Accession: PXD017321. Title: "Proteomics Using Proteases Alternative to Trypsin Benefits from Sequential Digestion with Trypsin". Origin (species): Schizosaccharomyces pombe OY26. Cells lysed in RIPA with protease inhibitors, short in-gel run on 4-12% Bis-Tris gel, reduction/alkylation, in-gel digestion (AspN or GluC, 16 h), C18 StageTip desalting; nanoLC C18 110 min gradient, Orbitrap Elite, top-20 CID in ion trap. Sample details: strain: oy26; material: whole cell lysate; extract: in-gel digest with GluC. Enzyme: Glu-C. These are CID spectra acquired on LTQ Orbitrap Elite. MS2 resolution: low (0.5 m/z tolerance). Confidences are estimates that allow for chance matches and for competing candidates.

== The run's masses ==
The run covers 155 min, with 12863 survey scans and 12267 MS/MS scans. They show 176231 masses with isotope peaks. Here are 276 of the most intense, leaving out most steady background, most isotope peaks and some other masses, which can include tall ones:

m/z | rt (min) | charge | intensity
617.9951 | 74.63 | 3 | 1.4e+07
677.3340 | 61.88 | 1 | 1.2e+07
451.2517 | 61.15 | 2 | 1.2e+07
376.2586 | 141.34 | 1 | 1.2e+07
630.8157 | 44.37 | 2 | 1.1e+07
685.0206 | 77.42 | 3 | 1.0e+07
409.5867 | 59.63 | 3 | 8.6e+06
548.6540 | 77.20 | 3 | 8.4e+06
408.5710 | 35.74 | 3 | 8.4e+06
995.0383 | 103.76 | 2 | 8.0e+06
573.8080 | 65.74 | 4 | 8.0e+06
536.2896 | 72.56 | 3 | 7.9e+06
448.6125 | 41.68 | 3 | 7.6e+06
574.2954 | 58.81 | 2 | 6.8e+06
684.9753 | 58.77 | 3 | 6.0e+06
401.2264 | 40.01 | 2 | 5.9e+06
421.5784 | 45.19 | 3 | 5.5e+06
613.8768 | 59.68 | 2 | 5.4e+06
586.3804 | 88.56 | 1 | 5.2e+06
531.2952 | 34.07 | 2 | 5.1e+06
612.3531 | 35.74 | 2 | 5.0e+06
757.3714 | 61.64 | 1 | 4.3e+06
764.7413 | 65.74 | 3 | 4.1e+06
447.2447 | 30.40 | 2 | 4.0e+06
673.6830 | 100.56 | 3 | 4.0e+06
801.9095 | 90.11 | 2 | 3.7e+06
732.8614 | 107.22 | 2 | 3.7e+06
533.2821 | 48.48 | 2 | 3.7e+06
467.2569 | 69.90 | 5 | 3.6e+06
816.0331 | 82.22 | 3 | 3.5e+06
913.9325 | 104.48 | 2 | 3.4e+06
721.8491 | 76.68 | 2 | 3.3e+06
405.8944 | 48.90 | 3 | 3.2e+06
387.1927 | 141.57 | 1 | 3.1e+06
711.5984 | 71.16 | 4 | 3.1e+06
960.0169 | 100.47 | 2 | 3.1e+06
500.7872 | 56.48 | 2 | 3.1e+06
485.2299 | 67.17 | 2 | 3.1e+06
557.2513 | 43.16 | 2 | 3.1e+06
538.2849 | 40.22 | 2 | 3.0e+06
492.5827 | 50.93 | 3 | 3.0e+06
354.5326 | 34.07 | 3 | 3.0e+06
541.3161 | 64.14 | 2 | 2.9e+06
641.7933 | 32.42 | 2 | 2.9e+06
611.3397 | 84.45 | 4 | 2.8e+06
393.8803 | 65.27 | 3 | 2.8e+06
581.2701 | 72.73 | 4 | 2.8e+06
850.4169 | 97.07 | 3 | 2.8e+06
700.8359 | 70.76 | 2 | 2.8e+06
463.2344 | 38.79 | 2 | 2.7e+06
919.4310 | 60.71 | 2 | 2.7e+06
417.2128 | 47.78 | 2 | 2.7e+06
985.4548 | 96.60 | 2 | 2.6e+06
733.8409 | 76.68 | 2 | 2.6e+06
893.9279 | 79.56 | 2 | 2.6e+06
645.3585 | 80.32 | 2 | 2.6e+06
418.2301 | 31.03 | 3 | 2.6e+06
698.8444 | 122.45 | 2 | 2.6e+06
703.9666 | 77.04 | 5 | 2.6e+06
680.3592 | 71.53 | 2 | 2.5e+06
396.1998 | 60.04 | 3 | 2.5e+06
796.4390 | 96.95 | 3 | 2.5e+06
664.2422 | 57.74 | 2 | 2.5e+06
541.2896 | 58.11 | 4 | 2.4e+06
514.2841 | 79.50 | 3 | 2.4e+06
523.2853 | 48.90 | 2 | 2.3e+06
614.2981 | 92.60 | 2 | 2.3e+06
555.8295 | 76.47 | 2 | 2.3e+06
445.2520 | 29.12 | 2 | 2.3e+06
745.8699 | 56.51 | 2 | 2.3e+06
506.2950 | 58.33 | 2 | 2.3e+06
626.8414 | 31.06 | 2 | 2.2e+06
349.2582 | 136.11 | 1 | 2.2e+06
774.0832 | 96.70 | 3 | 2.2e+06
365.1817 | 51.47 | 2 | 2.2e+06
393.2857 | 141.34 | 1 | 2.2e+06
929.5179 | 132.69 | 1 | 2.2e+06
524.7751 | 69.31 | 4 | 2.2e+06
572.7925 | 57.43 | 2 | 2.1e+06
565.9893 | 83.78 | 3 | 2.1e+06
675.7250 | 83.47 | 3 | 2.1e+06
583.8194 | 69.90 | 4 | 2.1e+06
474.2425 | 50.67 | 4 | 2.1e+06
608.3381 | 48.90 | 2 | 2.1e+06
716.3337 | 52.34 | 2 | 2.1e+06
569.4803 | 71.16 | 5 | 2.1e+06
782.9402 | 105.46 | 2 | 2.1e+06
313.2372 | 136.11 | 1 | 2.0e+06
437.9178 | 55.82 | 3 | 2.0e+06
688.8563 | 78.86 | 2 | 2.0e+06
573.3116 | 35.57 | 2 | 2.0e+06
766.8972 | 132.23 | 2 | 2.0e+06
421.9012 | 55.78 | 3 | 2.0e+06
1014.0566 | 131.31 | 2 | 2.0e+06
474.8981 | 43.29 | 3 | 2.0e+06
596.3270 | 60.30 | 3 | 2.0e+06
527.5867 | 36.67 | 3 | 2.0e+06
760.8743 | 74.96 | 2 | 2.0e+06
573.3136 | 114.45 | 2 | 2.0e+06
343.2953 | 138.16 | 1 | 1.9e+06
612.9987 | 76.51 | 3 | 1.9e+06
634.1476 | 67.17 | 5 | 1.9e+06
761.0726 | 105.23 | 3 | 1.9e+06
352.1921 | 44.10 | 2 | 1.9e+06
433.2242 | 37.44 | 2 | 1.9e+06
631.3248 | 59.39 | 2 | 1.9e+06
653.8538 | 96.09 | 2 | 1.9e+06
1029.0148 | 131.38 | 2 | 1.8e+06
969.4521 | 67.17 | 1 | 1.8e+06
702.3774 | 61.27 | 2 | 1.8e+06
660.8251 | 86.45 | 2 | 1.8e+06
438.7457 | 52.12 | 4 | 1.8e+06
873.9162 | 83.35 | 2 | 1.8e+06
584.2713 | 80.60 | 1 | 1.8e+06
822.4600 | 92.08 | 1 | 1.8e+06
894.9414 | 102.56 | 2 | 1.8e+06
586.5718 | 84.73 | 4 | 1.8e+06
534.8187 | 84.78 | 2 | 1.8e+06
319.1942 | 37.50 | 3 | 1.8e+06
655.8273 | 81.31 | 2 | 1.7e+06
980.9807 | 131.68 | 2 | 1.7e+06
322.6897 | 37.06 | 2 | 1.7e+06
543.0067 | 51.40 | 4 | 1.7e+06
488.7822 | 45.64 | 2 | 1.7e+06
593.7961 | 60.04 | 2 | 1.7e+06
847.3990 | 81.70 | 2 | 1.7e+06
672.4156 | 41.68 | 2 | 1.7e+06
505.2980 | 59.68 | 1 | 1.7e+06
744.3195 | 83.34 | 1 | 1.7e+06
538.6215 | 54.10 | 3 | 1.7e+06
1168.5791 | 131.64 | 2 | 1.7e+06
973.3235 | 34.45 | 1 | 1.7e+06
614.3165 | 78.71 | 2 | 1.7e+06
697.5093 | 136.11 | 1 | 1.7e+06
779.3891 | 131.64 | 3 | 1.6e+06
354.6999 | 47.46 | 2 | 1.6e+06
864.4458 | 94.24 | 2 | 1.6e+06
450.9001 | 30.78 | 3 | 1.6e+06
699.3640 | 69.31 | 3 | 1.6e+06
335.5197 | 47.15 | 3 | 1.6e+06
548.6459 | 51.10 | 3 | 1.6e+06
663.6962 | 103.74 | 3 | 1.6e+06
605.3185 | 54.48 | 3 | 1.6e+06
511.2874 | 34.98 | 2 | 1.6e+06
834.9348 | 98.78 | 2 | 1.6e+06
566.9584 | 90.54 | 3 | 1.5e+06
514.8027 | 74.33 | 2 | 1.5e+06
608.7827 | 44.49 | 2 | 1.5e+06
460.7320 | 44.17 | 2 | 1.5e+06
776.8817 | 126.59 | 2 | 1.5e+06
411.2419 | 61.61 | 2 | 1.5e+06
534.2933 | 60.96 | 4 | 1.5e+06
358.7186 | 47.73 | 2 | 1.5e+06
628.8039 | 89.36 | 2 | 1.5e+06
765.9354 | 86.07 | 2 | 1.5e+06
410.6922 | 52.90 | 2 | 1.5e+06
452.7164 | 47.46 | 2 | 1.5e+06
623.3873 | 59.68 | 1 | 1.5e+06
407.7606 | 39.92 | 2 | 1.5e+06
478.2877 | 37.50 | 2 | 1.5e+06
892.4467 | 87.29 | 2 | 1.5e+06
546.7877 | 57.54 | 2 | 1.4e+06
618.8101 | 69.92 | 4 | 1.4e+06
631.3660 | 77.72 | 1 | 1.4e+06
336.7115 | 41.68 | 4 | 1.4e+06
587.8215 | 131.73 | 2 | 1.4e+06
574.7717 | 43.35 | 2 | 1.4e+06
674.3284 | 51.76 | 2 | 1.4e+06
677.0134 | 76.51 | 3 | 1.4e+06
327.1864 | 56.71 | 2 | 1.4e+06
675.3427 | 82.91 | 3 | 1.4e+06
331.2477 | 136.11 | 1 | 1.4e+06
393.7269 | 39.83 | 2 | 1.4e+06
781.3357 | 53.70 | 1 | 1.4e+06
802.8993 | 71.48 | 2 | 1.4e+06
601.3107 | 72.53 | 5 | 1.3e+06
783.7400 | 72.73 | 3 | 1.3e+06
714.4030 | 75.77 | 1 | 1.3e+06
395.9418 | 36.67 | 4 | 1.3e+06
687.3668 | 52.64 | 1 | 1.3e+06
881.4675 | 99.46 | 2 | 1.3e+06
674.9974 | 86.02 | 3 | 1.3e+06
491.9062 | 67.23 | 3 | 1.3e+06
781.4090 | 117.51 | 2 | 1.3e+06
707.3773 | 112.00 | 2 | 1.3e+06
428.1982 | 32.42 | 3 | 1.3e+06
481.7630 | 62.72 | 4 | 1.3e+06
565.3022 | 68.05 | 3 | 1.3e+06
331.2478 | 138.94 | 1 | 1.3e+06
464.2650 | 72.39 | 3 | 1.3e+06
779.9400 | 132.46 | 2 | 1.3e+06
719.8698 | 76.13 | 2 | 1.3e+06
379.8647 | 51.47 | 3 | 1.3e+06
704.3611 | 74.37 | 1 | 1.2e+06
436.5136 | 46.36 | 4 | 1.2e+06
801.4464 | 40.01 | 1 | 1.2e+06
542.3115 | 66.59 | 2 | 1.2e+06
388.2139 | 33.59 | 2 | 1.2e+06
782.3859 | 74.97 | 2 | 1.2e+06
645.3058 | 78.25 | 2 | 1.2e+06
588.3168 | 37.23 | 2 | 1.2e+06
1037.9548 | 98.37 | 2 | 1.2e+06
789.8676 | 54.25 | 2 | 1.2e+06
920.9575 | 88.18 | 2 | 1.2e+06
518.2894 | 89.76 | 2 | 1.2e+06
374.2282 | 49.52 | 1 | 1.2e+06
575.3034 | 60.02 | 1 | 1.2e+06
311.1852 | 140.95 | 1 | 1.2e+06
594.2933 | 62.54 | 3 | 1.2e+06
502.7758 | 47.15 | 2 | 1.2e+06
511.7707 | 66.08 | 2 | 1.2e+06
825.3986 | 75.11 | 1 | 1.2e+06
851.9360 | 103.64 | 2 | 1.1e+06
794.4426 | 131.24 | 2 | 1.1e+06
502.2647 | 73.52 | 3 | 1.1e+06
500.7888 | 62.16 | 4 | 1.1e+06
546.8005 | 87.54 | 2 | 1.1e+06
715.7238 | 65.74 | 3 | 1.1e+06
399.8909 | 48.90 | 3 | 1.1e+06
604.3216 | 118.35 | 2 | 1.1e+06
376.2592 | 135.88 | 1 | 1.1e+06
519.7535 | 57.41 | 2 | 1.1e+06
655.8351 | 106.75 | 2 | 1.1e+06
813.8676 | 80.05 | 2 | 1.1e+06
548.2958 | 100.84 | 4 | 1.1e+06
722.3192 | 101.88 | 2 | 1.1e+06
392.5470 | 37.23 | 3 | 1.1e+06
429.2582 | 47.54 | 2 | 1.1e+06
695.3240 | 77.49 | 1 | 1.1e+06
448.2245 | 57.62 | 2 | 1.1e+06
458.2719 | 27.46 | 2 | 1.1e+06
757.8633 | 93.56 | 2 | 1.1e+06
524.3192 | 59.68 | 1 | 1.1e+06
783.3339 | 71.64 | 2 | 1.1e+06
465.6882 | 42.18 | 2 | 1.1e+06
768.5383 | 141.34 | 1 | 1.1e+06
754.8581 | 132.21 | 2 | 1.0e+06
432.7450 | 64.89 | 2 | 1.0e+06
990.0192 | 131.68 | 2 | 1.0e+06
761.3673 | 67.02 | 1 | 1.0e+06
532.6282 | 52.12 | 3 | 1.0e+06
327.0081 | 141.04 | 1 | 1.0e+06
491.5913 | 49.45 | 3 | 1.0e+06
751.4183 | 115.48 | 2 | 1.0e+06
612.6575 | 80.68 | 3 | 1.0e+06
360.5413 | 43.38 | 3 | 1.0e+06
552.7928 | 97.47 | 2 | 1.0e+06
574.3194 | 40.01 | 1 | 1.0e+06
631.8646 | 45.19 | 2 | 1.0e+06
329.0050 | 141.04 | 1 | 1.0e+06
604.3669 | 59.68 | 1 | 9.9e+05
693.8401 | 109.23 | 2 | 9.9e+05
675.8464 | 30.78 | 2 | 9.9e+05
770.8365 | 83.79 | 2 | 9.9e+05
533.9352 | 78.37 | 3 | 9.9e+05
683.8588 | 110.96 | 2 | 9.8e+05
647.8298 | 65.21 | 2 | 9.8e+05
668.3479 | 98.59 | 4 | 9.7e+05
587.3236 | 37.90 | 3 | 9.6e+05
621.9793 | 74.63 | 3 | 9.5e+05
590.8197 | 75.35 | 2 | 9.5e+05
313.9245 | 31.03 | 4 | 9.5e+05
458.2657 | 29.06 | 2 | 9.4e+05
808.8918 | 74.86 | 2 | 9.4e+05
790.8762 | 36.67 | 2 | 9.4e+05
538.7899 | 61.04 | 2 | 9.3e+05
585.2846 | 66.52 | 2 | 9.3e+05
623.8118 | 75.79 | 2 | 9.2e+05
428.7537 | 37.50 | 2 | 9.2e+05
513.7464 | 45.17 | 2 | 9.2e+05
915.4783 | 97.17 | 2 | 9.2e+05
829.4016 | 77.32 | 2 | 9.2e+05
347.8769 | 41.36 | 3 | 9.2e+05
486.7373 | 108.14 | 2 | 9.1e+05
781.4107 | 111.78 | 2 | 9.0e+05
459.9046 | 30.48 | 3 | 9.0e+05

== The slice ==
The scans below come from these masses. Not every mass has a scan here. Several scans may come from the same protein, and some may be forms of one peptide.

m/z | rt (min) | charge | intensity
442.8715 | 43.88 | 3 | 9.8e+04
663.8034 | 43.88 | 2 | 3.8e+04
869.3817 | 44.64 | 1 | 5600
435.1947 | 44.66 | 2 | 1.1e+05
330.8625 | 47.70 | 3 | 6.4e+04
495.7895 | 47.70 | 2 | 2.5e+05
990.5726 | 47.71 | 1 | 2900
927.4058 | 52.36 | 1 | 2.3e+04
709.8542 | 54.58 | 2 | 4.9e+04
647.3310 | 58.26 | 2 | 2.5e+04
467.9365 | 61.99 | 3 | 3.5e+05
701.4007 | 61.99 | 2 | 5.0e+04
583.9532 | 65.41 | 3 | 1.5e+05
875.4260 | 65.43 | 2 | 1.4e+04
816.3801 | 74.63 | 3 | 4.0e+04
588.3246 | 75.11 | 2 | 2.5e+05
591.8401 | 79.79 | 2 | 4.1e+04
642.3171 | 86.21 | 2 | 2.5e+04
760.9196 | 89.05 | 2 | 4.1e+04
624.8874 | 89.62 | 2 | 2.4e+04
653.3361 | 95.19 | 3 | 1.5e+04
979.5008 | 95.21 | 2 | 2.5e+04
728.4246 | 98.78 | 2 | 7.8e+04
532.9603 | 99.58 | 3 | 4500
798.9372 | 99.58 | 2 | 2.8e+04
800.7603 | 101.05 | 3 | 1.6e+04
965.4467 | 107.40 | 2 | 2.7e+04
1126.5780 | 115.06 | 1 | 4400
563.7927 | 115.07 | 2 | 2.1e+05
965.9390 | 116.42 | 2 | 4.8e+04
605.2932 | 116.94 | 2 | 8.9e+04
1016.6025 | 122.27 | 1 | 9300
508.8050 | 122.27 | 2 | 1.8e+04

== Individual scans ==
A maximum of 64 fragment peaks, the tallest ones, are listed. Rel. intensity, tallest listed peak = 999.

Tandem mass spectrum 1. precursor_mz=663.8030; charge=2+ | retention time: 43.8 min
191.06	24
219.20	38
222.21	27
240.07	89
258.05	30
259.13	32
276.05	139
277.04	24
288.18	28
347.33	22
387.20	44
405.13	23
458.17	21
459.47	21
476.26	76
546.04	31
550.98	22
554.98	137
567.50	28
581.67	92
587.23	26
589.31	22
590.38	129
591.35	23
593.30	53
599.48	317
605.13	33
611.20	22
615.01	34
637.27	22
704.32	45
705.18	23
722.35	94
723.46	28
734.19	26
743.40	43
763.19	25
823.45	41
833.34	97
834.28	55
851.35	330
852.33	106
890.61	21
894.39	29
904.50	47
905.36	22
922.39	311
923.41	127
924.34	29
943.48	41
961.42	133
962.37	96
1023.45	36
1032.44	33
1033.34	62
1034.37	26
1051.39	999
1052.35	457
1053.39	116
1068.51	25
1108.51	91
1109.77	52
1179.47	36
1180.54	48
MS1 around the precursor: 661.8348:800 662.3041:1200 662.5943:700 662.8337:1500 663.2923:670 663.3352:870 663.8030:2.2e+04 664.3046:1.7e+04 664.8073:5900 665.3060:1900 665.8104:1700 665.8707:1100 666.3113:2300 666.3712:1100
Likeliest peptide: FASMREEAEKE [99%]
Protein: Homoserine dehydrogenase (hom6, O94671)
Peak labels: b9 = 1051.39, b9 iso1 = 1052.35, b7 = 851.35, b8 = 922.39, y2 = 276.05, y9^2 = 554.98, y10^2 or b10^2 = 590.38, b8 iso1 = 923.41, b7 iso1 = 852.33, b7-18 = 833.34, b6 = 722.35, y9 = 1108.51, y4 = 476.26, b5 = 593.30, b8-18 = 904.50, b6-18 = 704.32, y3-18 = 387.20, b2 = 219.20, a9 = 1023.45, y2-17 = 259.13, y2-18 = 258.05, a8 = 894.39, b3-18 = 288.18, b6 iso1 = 723.46, y5-18 = 587.23, a2 = 191.06, y3 = 405.13, b6-18 iso1 = 705.18, y4-18 = 458.17

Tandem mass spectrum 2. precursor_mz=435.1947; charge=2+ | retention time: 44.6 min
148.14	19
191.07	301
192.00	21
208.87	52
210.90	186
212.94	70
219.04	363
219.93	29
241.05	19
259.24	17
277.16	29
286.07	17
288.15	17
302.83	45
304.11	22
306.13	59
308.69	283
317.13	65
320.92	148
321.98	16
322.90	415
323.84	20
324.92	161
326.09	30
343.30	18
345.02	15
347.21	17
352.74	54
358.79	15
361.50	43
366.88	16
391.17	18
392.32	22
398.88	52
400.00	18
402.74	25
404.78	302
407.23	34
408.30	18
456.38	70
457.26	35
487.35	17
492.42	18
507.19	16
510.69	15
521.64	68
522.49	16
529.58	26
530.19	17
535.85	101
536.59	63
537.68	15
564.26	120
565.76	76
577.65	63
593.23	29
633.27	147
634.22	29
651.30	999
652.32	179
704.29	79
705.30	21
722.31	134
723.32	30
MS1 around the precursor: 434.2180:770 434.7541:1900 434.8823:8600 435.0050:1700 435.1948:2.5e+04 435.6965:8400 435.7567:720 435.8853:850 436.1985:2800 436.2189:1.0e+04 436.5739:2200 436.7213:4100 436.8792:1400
Against scan 1, the neutral mass is about 457.22 Da lighter. Shared peaks include that scan's b2 and b5. Moved by the same mass: scan 1's y9 to 651.30 (y5 here).
Likeliest peptide: FASMREE [99%]
Protein: Homoserine dehydrogenase (hom6, O94671)
Peak labels: y5 = 651.30, b2 = 219.04, a2 = 191.07, y5 iso1 = 652.32, y5-18 = 633.27, y6 or b6 = 722.31, y4 = 564.26, b3 = 306.13, b5 = 593.23, y2 = 277.16

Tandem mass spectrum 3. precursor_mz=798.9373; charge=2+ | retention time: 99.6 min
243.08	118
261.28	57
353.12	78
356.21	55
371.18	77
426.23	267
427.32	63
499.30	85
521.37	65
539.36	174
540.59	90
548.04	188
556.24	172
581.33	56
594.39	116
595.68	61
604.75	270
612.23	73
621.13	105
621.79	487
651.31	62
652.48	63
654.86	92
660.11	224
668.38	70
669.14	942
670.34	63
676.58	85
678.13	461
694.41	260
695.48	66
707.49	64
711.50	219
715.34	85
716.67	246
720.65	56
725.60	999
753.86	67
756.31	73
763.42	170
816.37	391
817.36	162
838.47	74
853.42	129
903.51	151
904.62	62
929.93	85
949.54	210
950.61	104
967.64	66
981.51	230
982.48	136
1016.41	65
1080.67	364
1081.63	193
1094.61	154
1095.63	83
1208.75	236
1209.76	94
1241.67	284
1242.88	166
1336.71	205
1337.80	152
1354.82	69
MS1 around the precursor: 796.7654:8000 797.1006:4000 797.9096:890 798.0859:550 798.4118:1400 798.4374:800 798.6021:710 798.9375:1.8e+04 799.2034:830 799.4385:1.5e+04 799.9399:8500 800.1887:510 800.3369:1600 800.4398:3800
Likeliest peptide: LELPKLSPAMQQIE [99%]
Protein: BAG family molecular chaperone regulator 1B (bag102, O59739)
Peak labels: b13^2 = 725.60, b12^2 or y12-18^2 = 669.14, y11^2 = 621.79, y12^2 = 678.13, y7 = 816.37, b10 = 1080.67, y11 = 1241.67, b6 = 694.41, b11 = 1208.75, b9 = 949.54, b12 = 1336.71, b10 iso1 = 1081.63, b7-18 = 763.42, y7 iso1 = 817.36, b12 iso1 = 1337.80, y8 = 903.51, b2 = 243.08, b9 iso1 = 950.61, b11 iso1 = 1209.76, y4-18 = 499.30, y3-18 = 371.18, y12 = 1354.82, b6 iso1 = 695.48, y9 = 1016.41, y8 iso1 = 904.62, y2 = 261.28, b5 = 581.33, b3 = 356.21

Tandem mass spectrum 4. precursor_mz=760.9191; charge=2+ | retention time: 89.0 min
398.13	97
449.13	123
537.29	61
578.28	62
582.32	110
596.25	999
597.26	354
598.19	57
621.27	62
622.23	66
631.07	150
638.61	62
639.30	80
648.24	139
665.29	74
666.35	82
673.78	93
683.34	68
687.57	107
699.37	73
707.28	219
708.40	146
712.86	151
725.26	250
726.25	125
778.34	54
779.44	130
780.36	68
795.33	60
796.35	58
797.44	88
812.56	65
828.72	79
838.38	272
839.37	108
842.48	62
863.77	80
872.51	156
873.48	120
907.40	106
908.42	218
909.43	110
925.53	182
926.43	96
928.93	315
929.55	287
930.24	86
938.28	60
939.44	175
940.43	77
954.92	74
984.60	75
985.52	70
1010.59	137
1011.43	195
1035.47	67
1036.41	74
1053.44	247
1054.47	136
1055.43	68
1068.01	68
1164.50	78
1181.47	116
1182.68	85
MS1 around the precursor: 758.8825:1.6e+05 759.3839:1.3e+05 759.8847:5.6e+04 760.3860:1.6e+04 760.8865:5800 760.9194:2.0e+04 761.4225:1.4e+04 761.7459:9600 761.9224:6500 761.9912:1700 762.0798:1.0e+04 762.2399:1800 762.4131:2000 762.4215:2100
Likeliest peptide: LLIQNTLEPTHIE [99%]
Protein: Uncharacterized bolA-like protein C8C9.11 (SPAC8C9.11, O14280)
Peak labels: y5 = 596.25, y5 iso1 = 597.26, y7 = 838.38, y6 = 725.26, y9 = 1053.44, y6-18 = 707.28, b8-17 = 908.42, b8 = 925.53, y8 = 939.44, y9 iso1 = 1054.47, b7-17 = 779.44, y6 iso1 = 726.25, y10 = 1181.47, b5 = 582.32, b8-17 iso1 = 909.43, y7 iso1 = 839.37, b8-18 = 907.40, y3 = 398.13, b8 iso1 = 926.43, b6-17 = 666.35, y10-17 = 1164.50, y8 iso1 = 940.43, b6-18 = 665.29, y9-17 = 1036.41, b7-17 iso1 = 780.36, b6 = 683.34, y9-18 = 1035.47, y5-18 = 578.28

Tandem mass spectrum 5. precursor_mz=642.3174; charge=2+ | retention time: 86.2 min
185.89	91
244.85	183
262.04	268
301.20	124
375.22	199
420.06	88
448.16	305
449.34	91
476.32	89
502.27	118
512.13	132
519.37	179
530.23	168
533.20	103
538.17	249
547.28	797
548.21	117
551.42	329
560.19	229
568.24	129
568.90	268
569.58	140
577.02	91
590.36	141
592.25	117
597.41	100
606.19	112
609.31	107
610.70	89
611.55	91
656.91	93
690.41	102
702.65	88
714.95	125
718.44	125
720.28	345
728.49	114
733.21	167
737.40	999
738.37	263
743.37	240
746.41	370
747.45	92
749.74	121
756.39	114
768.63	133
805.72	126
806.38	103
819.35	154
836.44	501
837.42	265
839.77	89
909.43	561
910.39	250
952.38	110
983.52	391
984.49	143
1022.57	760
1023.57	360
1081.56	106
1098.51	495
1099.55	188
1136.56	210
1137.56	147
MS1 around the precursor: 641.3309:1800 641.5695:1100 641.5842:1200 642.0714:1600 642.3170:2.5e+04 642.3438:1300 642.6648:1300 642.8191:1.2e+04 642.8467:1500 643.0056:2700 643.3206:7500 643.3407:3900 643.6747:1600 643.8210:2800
Likeliest peptide: NADFVKAYLNE [99%]
Protein: Actin-binding protein wsp1 (wsp1, O36027)
Peak labels: y6 = 737.40, b5 = 547.28, b9 = 1022.57, b8 = 909.43, y7 = 836.44, y9 = 1098.51, y8 = 983.52, b7 = 746.41, b9 iso1 = 1023.57, b4 = 448.16, y2 = 262.04, y7 iso1 = 837.42, y6 iso1 = 738.37, b8 iso1 = 910.39, y4 = 538.17, b10 = 1136.56, y3 = 375.22, y9 iso1 = 1099.55, b5-17 = 530.23, b10 iso1 = 1137.56, y8 iso1 = 984.49, b3 = 301.20, y5-17 = 592.25, b5 iso1 = 548.21, y5 = 609.31, y9-17 = 1081.56, b7 iso1 = 747.45, b4 iso1 = 449.34

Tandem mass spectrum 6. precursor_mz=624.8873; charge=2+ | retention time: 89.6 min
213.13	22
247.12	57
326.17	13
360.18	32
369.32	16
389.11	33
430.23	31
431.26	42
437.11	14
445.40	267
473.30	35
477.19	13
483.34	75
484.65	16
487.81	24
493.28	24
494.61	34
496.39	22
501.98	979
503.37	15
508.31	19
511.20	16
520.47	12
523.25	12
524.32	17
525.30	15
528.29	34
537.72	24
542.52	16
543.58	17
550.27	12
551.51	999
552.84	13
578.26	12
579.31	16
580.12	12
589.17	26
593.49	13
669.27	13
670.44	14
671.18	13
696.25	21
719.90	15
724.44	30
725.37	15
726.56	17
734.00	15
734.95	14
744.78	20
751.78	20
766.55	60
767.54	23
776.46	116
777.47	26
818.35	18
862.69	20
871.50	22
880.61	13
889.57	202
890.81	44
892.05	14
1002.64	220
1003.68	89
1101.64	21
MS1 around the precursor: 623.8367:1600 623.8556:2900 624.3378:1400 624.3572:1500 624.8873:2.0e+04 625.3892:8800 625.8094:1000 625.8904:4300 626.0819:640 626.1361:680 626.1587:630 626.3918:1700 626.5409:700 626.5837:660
Likeliest peptide: RIVNPPVILVE [99%]
Protein: Probable deoxyuridine 5'-triphosphate nucleotidohydrolase (SPAC644.05c, Q9P6Q5)
Peak labels: b10^2 = 551.51, b9^2 = 501.98, b8^2 = 445.40, b9 = 1002.64, b8 = 889.57, b7 = 776.46, b9 iso1 = 1003.68, b4 = 483.34, y7 = 766.55, y2 = 247.12, y4 = 473.30, y3 = 360.18, b7 iso1 = 777.47, y7 iso1 = 767.54, b8-18 = 871.50, b10 = 1101.64

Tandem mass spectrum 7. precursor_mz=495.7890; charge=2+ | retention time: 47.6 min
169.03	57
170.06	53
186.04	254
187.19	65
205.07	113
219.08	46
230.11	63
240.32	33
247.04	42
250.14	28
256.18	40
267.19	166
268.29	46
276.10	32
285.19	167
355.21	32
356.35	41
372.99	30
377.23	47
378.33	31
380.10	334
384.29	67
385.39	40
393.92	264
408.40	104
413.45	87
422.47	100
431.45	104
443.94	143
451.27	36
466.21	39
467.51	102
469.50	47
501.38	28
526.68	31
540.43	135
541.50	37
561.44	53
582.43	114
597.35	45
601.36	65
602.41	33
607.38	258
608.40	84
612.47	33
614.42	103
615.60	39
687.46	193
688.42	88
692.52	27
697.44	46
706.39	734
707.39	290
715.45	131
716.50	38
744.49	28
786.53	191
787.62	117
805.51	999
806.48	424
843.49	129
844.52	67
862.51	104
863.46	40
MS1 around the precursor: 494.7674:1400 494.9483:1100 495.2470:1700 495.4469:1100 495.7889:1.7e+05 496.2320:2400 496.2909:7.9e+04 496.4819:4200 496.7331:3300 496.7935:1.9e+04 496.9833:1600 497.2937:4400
Likeliest peptide: GKVVRFVGE [99%]
Protein: Homoserine dehydrogenase (hom6, O94671)
Peak labels: y7 = 805.51, y6 = 706.39, y7 iso1 = 806.48, y6 iso1 = 707.39, b7^2 = 393.92, y5 = 607.38, b2 = 186.04, b6 = 687.46, b7 = 786.53, b3 = 285.19, b3-18 = 267.19, b5 = 540.43, b8 = 843.49, b7 iso1 = 787.62, y2 = 205.07, y8^2 = 467.51, b8^2 = 422.47, y5 iso1 = 608.40, b4 = 384.29, b8 iso1 = 844.52, b2-17 = 169.03, b5 iso1 = 541.50, y4 = 451.27

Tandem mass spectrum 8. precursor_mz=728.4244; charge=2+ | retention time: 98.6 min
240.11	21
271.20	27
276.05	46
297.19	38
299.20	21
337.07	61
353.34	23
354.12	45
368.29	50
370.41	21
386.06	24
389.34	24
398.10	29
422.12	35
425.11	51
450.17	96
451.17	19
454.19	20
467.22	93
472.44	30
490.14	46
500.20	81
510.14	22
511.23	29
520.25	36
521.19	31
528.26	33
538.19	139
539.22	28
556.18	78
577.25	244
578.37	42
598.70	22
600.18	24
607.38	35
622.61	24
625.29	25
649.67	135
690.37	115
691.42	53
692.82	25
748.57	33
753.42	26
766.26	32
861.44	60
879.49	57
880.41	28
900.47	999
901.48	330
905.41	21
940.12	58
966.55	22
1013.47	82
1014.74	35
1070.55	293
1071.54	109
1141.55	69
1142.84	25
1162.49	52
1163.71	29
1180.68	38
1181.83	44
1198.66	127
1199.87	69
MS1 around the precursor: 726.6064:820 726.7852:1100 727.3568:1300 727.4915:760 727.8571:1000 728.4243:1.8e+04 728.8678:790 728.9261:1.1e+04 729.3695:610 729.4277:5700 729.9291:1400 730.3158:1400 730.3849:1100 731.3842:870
Likeliest peptide: ASVGAGLPIISTLKE [99%]
Protein: Homoserine dehydrogenase (hom6, O94671)
Peak labels: y8 = 900.47, y8 iso1 = 901.48, y10 = 1070.55, y5 = 577.25, b7-18 = 538.19, y13^2 = 649.67, y12 = 1198.66, y6 = 690.37, y10 iso1 = 1071.54, y9 = 1013.47, b7 = 556.18, y11 = 1141.55, b10-18 = 861.44, b10 = 879.49, y6 iso1 = 691.42, b6-18 = 425.11, y2 = 276.05, y4 = 490.14, y5 iso1 = 578.37, b4-18 = 297.19, a7 = 528.26, b7-18 iso1 = 539.22, b10 iso1 = 880.41, a8 = 625.29, y14^2 = 692.82, b5 = 386.06, b11 = 966.55, b3-18 = 240.11

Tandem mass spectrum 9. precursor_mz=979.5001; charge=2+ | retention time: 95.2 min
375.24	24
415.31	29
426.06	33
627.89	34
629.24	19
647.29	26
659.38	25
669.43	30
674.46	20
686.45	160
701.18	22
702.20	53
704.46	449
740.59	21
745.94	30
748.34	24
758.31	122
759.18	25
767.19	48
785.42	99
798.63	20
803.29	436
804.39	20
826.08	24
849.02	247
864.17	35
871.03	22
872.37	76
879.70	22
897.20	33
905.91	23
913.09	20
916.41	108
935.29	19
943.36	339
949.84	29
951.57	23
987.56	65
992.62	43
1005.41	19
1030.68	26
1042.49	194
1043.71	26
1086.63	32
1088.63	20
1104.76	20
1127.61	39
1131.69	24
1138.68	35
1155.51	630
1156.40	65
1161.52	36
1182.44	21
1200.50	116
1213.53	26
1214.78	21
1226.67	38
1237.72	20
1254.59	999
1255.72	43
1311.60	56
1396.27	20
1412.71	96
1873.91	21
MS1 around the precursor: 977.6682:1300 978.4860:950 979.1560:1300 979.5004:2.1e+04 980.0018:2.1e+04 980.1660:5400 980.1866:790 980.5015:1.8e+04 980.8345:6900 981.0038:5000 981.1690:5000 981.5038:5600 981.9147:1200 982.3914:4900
Likeliest peptide: [Acetyl]-SASRTNVNVAIVGTGNIGGE [99%]
Protein: Homoserine dehydrogenase (hom6, O94671)
Peak labels: b12 = 1254.59, b11 = 1155.51, y8 = 704.46, y9 = 803.29, a9 = 943.36, b17^2 = 849.02, b10 = 1042.49, b7 = 758.31, y13 = 1200.50, y10 = 916.41, y9-18 = 785.42, b14 = 1412.71, b8 = 872.37, b11 iso1 = 1156.40, y11 = 987.56, b13 = 1311.60, b12 iso1 = 1255.72, a11 = 1127.61, a12 = 1226.67, b4-18 = 426.06, y12 = 1086.63, y7 = 647.29, b6 = 659.38, b7 iso1 = 759.18, y4 = 375.24, y9 iso1 = 804.39, b12-17 = 1237.72, y7-18 = 629.24

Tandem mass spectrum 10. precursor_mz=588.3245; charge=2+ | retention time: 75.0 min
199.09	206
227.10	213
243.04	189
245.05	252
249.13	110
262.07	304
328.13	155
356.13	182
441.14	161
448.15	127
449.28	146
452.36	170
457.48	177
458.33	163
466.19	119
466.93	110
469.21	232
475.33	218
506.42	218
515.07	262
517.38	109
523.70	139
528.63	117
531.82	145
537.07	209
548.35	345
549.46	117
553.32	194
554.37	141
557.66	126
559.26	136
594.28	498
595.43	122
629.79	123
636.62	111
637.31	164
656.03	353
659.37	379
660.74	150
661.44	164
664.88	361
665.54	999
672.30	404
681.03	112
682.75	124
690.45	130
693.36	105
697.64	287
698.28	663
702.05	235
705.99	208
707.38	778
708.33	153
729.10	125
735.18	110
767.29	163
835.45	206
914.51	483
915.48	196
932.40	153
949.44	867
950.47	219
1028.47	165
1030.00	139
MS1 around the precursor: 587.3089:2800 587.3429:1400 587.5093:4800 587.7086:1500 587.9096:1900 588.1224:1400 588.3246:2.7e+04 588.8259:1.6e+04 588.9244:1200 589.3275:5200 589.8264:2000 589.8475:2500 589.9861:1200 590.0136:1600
Likeliest peptide: LLNQIKGFNE [99%]
Protein: Homoserine dehydrogenase (hom6, O94671)
Peak labels: y8 = 949.44, y6 = 707.38, y5 = 594.28, b8 = 914.51, y2 = 262.07, y2-17 = 245.05, b4 = 469.21, y8 iso1 = 950.47, y8^2 = 475.33, b2 = 227.10, a2 = 199.09, y7 = 835.45, b8 iso1 = 915.48, b9 = 1028.47, y6 iso1 = 708.33, y8-17 = 932.40, y9^2 = 531.82, y4-18 = 448.15, y5 iso1 = 595.43, y4 = 466.19, b6-17 = 693.36

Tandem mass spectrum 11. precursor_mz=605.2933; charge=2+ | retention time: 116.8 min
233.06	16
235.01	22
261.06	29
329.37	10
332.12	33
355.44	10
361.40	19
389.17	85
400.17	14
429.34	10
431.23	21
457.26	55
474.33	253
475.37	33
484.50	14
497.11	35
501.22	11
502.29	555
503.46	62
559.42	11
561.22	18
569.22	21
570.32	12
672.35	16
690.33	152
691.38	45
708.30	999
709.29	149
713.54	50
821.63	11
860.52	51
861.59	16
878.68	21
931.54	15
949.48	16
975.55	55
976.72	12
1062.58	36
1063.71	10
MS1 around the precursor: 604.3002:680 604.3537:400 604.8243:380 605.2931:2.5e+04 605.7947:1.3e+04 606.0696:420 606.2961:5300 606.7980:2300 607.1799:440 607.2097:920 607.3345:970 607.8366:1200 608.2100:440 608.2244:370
Likeliest peptide: FLAGLPNFDSE [99%]
Protein: Homoserine dehydrogenase (hom6, O94671)
Peak labels: y6 = 708.30, b5 = 502.29, a5 = 474.33, y6-18 = 690.33, y6 iso1 = 709.29, b4 = 389.17, b5 iso1 = 503.46, b9 = 975.55, b8 = 860.52, b7 = 713.54, y4 = 497.11, b2 = 261.06, y2 = 235.01, b8 iso1 = 861.59, b9 iso1 = 976.72

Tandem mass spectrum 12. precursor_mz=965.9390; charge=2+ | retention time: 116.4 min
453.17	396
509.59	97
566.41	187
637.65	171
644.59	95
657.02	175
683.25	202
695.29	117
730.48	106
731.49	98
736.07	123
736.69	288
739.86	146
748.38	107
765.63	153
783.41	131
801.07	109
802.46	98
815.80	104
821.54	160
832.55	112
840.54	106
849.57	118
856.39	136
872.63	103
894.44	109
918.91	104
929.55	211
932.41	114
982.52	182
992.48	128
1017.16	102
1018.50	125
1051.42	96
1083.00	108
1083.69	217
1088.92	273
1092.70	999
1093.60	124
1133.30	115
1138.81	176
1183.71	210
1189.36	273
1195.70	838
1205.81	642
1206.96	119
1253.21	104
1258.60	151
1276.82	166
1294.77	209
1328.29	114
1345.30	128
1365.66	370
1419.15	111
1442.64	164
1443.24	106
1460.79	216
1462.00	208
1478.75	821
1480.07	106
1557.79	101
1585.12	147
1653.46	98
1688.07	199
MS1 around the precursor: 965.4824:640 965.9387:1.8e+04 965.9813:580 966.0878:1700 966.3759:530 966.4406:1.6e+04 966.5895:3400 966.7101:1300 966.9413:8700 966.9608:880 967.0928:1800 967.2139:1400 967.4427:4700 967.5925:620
Likeliest peptide: NASTN[Deamidated]GTTSFNVVAISSME [65%] / N[Deamidated]ASTNGTTSFNVVAISSME [20%]
Protein: Homoserine dehydrogenase (hom6, O94671)
Peak labels (first sequence): b12 = 1195.70, b15 = 1478.75, y4 = 453.17, b14 = 1365.66, y7 = 736.69, b15-18 = 1460.79, y11 = 1183.71, b13 = 1294.77, y5 = 566.41, b10 = 982.52, y6 = 637.65, b13-18 = 1276.82, y14 = 1442.64, b8 = 748.38, b8-18 = 730.48, y15 = 1557.79

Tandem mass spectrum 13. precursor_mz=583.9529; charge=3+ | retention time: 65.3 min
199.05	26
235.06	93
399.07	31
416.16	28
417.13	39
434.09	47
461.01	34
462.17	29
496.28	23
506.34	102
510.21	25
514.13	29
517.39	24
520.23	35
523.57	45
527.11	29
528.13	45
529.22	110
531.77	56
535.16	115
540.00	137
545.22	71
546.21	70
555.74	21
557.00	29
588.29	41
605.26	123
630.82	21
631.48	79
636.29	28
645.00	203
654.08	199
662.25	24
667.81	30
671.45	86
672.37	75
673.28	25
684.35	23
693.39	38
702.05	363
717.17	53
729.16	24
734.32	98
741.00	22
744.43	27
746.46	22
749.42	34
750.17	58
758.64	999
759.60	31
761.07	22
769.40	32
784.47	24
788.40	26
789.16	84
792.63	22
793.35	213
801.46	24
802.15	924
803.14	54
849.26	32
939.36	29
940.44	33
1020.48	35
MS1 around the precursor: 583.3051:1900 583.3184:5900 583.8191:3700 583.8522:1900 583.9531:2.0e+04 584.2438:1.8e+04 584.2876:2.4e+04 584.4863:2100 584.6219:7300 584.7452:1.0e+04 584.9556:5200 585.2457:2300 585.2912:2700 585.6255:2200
Likeliest peptide: GHYVSKDYQPINLSE [99%]
Protein: Homoserine dehydrogenase (hom6, O94671)
Peak labels: b13^2 = 758.64, b14^2 = 802.15, b12^2 = 702.05, b14-17^2 or b14-18^2 = 793.35, b11^2 = 645.00, b9^2 = 540.00, b14^3 = 535.16, b13^3 = 506.34, y2 = 235.06, b10^2 = 588.29

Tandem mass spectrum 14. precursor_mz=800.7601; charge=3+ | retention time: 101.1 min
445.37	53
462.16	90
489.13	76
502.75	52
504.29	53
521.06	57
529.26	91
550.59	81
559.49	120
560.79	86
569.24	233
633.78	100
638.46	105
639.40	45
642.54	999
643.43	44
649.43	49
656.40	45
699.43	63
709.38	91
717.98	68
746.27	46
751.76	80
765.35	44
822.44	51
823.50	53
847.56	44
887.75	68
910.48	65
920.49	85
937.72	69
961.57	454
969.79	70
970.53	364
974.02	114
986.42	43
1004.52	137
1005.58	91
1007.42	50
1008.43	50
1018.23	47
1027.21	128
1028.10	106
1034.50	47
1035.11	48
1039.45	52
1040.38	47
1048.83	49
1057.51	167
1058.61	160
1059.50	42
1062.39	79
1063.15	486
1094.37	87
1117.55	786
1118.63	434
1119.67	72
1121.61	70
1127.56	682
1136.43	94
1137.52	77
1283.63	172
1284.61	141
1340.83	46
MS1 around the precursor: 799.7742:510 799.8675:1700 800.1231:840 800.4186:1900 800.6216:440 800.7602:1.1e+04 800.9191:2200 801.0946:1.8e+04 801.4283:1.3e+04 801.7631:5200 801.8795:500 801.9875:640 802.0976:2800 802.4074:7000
Likeliest peptide: SASSFPVKSLIPEPLKSAVNAEE [99%]
Protein: Homoserine dehydrogenase (hom6, O94671)
Peak labels: y12^2 = 642.54, b11 = 1117.55, b22^2 = 1127.56, b11 iso1 = 1118.63, b19^2 = 970.53, y12 = 1283.63, y10 = 1057.51, y12 iso1 = 1284.61, b10 = 1004.52, b20^2 = 1027.21, b11^2 = 559.49, y12-17^2 or y12-18^2 = 633.78, b10 iso1 = 1005.58, y10^2 = 529.26, y4 = 462.16, b18^2 = 920.49, b22^3 = 751.76, y21^2 = 1121.61, b10^2 = 502.75, y10-18 = 1039.45, y19^2 = 1034.50, b10-18 = 986.42

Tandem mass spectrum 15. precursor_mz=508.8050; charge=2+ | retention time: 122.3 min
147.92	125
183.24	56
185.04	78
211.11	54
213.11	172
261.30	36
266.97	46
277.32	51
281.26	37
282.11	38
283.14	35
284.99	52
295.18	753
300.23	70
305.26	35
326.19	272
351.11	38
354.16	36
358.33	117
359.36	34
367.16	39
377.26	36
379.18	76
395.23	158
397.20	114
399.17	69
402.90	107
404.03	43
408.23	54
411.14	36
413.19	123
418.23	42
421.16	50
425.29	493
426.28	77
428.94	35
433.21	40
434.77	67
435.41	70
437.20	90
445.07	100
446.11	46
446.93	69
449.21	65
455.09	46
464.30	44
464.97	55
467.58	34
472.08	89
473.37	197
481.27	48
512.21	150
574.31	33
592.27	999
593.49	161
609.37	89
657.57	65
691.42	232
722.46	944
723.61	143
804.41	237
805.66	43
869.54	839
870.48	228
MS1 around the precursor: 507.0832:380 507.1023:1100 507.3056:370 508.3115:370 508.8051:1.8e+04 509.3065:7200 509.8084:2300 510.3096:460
Likeliest peptide: VIIVSPLFE [99%]
Protein: Uncharacterized bolA-like protein C8C9.11 (SPAC8C9.11, O14280)
Peak labels: y5 = 592.27, b7 = 722.46, b8 = 869.54, y2 = 295.18, b4 = 425.29, b3 = 326.19, y7 = 804.41, y6 = 691.42, b8 iso1 = 870.48, b2 = 213.11, b5 = 512.21, b7 iso1 = 723.61, y1 = 147.92, b6 = 609.37, a2 = 185.04, b4 iso1 = 426.28, y3 = 408.23, y5-18 = 574.31

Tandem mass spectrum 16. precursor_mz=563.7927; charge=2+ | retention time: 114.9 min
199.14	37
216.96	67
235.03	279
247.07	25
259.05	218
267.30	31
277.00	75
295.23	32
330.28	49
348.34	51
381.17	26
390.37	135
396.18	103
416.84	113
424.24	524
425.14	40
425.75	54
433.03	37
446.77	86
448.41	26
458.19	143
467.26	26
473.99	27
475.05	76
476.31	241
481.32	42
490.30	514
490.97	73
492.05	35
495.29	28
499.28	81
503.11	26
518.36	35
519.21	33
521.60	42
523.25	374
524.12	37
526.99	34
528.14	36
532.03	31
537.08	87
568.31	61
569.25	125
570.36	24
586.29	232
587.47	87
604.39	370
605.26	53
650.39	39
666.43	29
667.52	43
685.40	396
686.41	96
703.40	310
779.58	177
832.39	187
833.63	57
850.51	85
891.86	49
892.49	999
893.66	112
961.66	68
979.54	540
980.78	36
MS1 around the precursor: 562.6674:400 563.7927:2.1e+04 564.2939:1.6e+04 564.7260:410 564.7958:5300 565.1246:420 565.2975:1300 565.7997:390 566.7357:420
Likeliest peptide: [Acetyl]-SFFVQKLSE [99%]
Protein: Probable deoxyuridine 5'-triphosphate nucleotidohydrolase (SPAC644.05c, Q9P6Q5)
Peak labels: b7 = 892.49, b8 = 979.54, b3 = 424.24, b8^2 or y8-18^2 = 490.30, b4 = 523.25, y5 = 604.39, y6 = 703.40, y2 = 235.03, y4 = 476.31, y5-18 = 586.29, b2-18 = 259.05, y7-18 = 832.39, y4-18 = 458.19, b6^2 = 390.37, y7-18^2 = 416.84, b7 iso1 = 893.66, a3 = 396.18, y5-18 iso1 = 587.47, b7^2 = 446.77, y7 = 850.51, y8^2 = 499.28, y7^2 = 425.75, y5 iso1 = 605.26, y3 = 348.34, y3-18 = 330.28, b3 iso1 = 425.14, b4 iso1 = 524.12, a4 = 495.29

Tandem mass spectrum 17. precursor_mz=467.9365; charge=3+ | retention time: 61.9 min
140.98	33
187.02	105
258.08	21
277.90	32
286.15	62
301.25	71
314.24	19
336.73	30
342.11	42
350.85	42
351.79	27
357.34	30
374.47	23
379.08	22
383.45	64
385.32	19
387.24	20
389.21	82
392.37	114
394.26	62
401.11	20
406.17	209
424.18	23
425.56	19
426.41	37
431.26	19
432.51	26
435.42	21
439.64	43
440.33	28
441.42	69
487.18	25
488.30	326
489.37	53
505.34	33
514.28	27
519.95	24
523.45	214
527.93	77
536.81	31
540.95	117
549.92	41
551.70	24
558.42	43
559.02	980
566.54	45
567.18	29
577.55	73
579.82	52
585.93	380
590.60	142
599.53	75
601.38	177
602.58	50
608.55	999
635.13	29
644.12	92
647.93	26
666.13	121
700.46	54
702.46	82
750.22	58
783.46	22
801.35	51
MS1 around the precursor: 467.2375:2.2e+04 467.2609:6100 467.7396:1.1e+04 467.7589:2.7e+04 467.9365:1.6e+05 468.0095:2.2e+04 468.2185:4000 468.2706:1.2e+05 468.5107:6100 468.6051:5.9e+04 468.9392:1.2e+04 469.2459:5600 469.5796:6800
Likeliest peptide: ADVANKTTLVKLE [99%]
Protein: Homoserine dehydrogenase (hom6, O94671)
Peak labels: y11^2 = 608.55, y10^2 = 559.02, y4 = 488.30, y9^2 = 523.45, y11^3 = 406.17, y5 = 601.38, y12^2 = 666.13, b8-18^2 = 392.37, b2 = 187.02, y3 = 389.21, y6 = 702.46, b3 = 286.15, b7 = 700.46, y4 iso1 = 489.37, b8 = 801.35, y5 iso1 = 602.58

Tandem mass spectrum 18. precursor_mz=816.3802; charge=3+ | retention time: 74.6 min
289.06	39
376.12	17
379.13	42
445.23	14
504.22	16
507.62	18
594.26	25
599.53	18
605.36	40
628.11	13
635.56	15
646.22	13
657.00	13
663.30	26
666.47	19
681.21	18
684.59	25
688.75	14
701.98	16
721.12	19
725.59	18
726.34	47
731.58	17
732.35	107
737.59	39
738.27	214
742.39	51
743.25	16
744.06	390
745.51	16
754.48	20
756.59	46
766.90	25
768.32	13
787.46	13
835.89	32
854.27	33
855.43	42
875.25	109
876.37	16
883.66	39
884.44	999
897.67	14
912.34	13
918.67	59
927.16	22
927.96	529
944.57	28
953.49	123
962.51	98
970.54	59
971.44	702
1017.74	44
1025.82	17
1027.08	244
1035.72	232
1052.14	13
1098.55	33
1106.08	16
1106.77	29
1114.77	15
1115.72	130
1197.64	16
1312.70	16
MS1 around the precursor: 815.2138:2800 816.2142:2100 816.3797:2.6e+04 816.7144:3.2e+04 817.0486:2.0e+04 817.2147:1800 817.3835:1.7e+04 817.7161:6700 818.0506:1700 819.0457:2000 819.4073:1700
Likeliest peptide: AFC[Carbamidomethyl]QSSPASAQDVQDLHTRLSE [99%]
Protein: BAG family molecular chaperone regulator 1B (bag102, O59739)
Peak labels: y18^2 = 971.44, y20^3 = 744.06, y8-17 = 953.49, y16-18^2 or y16-17^2 = 875.25, y8 = 970.54, y6 = 742.39, y13^2 = 756.59, y7 = 855.43, b3 = 379.13, y5 = 605.36, y9 = 1098.55, y15^2 = 835.89, b6-18 = 663.30, b5 = 594.26, y6 iso1 = 743.25

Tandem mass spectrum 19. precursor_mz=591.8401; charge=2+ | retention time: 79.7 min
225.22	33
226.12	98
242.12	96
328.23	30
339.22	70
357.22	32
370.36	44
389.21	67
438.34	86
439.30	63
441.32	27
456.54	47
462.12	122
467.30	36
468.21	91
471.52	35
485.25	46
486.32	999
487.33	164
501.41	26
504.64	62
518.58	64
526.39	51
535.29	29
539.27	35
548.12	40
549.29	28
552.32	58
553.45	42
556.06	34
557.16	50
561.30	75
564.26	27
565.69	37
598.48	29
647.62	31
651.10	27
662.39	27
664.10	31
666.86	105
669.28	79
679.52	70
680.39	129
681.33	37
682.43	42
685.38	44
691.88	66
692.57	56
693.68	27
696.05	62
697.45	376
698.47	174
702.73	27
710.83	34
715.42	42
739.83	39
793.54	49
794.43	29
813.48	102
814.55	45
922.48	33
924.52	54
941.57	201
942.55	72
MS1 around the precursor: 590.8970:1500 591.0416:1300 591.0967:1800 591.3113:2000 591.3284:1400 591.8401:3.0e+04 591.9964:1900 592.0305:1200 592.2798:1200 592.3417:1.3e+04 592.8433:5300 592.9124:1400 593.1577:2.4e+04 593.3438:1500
Likeliest peptide: LQQDLVPKIE [99%]
Protein: BAG family molecular chaperone regulator 1B (bag102, O59739)
Peak labels: y4 = 486.32, b6 = 697.45, y8 = 941.57, y6 = 698.47, y4 iso1 = 487.33, b6-17 = 680.39, y7 = 813.48, b2 = 242.12, b4-17 = 468.21, y8 iso1 = 942.55, y3 = 389.21, y8-17 = 924.52, b4 = 485.25, y7 iso1 = 814.55, b3 = 370.36, b6-17 iso1 = 681.33, b4-18 = 467.30, b2-17 = 225.22, b8 = 922.48, b5 = 598.48

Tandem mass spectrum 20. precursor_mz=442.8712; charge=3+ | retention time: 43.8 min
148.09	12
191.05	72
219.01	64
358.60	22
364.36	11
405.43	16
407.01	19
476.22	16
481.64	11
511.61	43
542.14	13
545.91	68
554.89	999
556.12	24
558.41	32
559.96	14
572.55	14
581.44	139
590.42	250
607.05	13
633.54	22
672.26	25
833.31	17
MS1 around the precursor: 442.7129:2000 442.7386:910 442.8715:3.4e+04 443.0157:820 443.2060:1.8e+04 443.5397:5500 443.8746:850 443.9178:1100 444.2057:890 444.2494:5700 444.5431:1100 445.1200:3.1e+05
Likeliest peptide: FASMREEAEKE [99%]
Protein: Homoserine dehydrogenase (hom6, O94671)
Peak labels: y9^2 = 554.89, y10^2 or b10^2 = 590.42, b10-18^2 or y10-18^2 = 581.44, a2 = 191.05, y9-18^2 = 545.91, b2 = 219.01, y8^2 = 511.61, y6-18^2 = 358.60

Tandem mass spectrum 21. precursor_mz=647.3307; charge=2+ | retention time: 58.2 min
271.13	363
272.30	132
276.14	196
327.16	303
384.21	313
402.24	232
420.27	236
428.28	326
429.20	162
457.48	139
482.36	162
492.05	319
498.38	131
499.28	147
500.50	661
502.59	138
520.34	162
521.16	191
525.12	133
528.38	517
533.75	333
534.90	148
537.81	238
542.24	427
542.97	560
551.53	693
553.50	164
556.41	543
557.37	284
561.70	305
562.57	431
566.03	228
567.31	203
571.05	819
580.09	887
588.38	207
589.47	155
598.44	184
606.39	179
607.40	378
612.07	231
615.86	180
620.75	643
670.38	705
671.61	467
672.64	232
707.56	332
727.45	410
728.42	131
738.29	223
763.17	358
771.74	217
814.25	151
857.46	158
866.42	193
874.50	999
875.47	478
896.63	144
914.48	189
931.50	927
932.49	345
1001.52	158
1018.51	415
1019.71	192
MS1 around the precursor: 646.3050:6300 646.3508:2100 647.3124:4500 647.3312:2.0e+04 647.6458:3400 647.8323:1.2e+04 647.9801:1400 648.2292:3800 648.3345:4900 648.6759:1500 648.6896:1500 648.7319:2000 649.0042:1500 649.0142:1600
Likeliest peptide: ATVRGANGFGSTGV [99%]
Protein: Probable deoxyuridine 5'-triphosphate nucleotidohydrolase (SPAC644.05c, Q9P6Q5)
Peak labels: b9 = 874.50, b10 = 931.50, b7 = 670.38, b6 = 556.41, a6 = 528.38, b9 iso1 = 875.47, b11 = 1018.51, b8 = 727.45, b10 iso1 = 932.49, b4 = 428.28, y5 = 420.27, y5-18 = 402.24, y13^2 = 612.07, y8 = 738.29, y6 = 567.31, y3 = 276.14, y10 = 866.42, b11 iso1 = 1019.71, b10-17 = 914.48, b9-17 = 857.46, b11-17 = 1001.52, b8 iso1 = 728.42

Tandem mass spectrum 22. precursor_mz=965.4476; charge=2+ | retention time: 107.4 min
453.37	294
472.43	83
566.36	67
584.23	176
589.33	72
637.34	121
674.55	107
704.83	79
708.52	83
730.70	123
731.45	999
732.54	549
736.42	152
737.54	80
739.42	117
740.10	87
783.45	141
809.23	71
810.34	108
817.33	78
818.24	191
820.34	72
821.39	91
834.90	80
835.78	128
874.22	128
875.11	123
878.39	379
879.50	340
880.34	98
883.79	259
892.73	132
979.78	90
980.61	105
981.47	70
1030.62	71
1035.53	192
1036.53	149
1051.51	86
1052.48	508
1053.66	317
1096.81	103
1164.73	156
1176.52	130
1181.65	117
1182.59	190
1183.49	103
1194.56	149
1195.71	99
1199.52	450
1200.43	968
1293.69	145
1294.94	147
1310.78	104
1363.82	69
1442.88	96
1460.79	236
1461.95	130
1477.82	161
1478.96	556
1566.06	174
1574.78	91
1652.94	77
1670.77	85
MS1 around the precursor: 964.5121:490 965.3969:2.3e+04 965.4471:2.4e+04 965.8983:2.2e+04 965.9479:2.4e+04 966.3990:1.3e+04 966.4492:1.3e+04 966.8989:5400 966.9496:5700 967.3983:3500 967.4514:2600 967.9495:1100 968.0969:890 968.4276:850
Likeliest peptide: NASTNGTTSFNVVAISSME [90%]
Protein: Homoserine dehydrogenase (hom6, O94671)
Peak labels: y4 = 453.37, b15-17 = 1460.79, b15 = 1477.82, y7 = 736.42, b12 = 1194.56, b13 = 1293.69, b15-17 iso1 = 1461.95, b12-18 = 1176.52, y6 = 637.34, b12 iso1 = 1195.71, y14 = 1442.88, y7 iso1 = 737.54, b9-17 = 817.33, b10 = 981.47, y5 = 566.36

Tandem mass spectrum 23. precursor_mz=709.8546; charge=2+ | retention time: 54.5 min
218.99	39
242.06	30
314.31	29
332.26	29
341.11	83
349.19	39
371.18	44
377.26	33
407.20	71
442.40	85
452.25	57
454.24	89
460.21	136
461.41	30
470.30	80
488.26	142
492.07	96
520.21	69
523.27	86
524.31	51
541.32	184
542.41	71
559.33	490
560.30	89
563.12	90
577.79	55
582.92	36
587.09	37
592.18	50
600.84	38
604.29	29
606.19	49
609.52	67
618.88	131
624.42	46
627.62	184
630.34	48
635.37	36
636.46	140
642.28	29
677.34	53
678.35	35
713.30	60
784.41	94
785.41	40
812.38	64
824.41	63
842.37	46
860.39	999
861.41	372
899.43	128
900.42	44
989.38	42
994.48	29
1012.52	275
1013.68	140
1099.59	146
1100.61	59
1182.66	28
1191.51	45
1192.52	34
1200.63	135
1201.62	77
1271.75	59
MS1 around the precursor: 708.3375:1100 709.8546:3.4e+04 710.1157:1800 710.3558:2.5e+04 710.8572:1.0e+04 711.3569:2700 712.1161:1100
Likeliest peptide: VKTTEPQDLSTAE [99%]
Protein: Pre-mRNA polyadenylation factor fip1 (SPAC22G7.10, Q09801)
Peak labels: y8 = 860.39, b5 = 559.33, y8 iso1 = 861.41, b9 = 1012.52, b5-18 = 541.32, b10 = 1099.59, b12^2 = 636.46, b9 iso1 = 1013.68, b11 = 1200.63, b8 = 899.43, b7 = 784.41, b5 iso1 = 560.30, b11 iso1 = 1201.62, y4 = 407.20, y5 = 520.21, b10 iso1 = 1100.61, b12 = 1271.75, y8-18 = 842.37, y11 = 1191.51, b8 iso1 = 900.42, y9 = 989.38, b7 iso1 = 785.41, y2 = 218.99, y6 = 635.37, y11 iso1 = 1192.52, b9-18 = 994.48, b11-18 = 1182.66

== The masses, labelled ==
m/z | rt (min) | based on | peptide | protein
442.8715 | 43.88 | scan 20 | FASMREEAEKE | hom6
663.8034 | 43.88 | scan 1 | FASMREEAEKE | hom6
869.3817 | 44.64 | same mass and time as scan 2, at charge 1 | FASMREE | hom6
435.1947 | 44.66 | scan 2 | FASMREE | hom6
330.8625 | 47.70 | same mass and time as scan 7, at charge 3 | GKVVRFVGE | hom6
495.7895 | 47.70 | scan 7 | GKVVRFVGE | hom6
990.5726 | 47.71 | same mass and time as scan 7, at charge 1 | GKVVRFVGE | hom6
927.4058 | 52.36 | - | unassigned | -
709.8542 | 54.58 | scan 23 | VKTTEPQDLSTAE | SPAC22G7.10
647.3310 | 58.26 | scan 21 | ATVRGANGFGSTGV | SPAC644.05c
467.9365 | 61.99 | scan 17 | ADVANKTTLVKLE | hom6
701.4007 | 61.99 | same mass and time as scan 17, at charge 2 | ADVANKTTLVKLE | hom6
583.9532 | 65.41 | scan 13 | GHYVSKDYQPINLSE | hom6
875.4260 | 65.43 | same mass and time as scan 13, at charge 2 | GHYVSKDYQPINLSE | hom6
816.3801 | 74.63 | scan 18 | AFC[Carbamidomethyl]QSSPASAQDVQDLHTRLSE | bag102
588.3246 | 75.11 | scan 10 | LLNQIKGFNE | hom6
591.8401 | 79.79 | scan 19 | LQQDLVPKIE | bag102
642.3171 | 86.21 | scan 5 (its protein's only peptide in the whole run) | NADFVKAYLNE | wsp1 (rests on one peptide)
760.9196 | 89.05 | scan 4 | LLIQNTLEPTHIE | SPAC8C9.11
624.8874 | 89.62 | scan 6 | RIVNPPVILVE | SPAC644.05c
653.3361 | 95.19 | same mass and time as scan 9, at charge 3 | [Acetyl]-SASRTNVNVAIVGTGNIGGE | hom6
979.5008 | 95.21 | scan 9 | [Acetyl]-SASRTNVNVAIVGTGNIGGE | hom6
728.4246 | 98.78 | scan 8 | ASVGAGLPIISTLKE | hom6
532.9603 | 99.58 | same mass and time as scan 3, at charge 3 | LELPKLSPAMQQIE | bag102
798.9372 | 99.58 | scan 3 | LELPKLSPAMQQIE | bag102
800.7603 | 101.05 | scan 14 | SASSFPVKSLIPEPLKSAVNAEE | hom6
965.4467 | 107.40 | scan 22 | NASTNGTTSFNVVAISSME | hom6
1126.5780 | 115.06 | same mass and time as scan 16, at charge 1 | [Acetyl]-SFFVQKLSE | SPAC644.05c
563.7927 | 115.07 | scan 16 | [Acetyl]-SFFVQKLSE | SPAC644.05c
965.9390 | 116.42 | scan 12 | NASTN[Deamidated]GTTSFNVVAISSME (site uncertain) | hom6
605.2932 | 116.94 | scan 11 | FLAGLPNFDSE | hom6
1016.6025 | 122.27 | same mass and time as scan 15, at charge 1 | VIIVSPLFE | SPAC8C9.11
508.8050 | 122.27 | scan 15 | VIIVSPLFE | SPAC8C9.11

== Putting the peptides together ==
- Scans 1, 2, 7, 8, 9, 10, 11, 12, 13, 14, 17, 20 and 22: 11 peptides of Homoserine dehydrogenase (hom6, O94671). These scans cover residues 2-65, 151-165 and 245-311 of its 376 residues.
- Scans 3, 18 and 19: 3 peptides of BAG family molecular chaperone regulator 1B (bag102, O59739). These scans cover residues 110-123 and 129-160 of its 206 residues.
- Scans 4 and 15: 2 peptides of Uncharacterized bolA-like protein C8C9.11 (SPAC8C9.11, O14280). These scans cover residues 9-21 and 35-43 of its 84 residues.
- Scans 6, 16 and 21: 3 peptides of Probable deoxyuridine 5'-triphosphate nucleotidohydrolase (SPAC644.05c, Q9P6Q5). These scans cover residues 2-10, 113-123 and 127-140 of its 140 residues.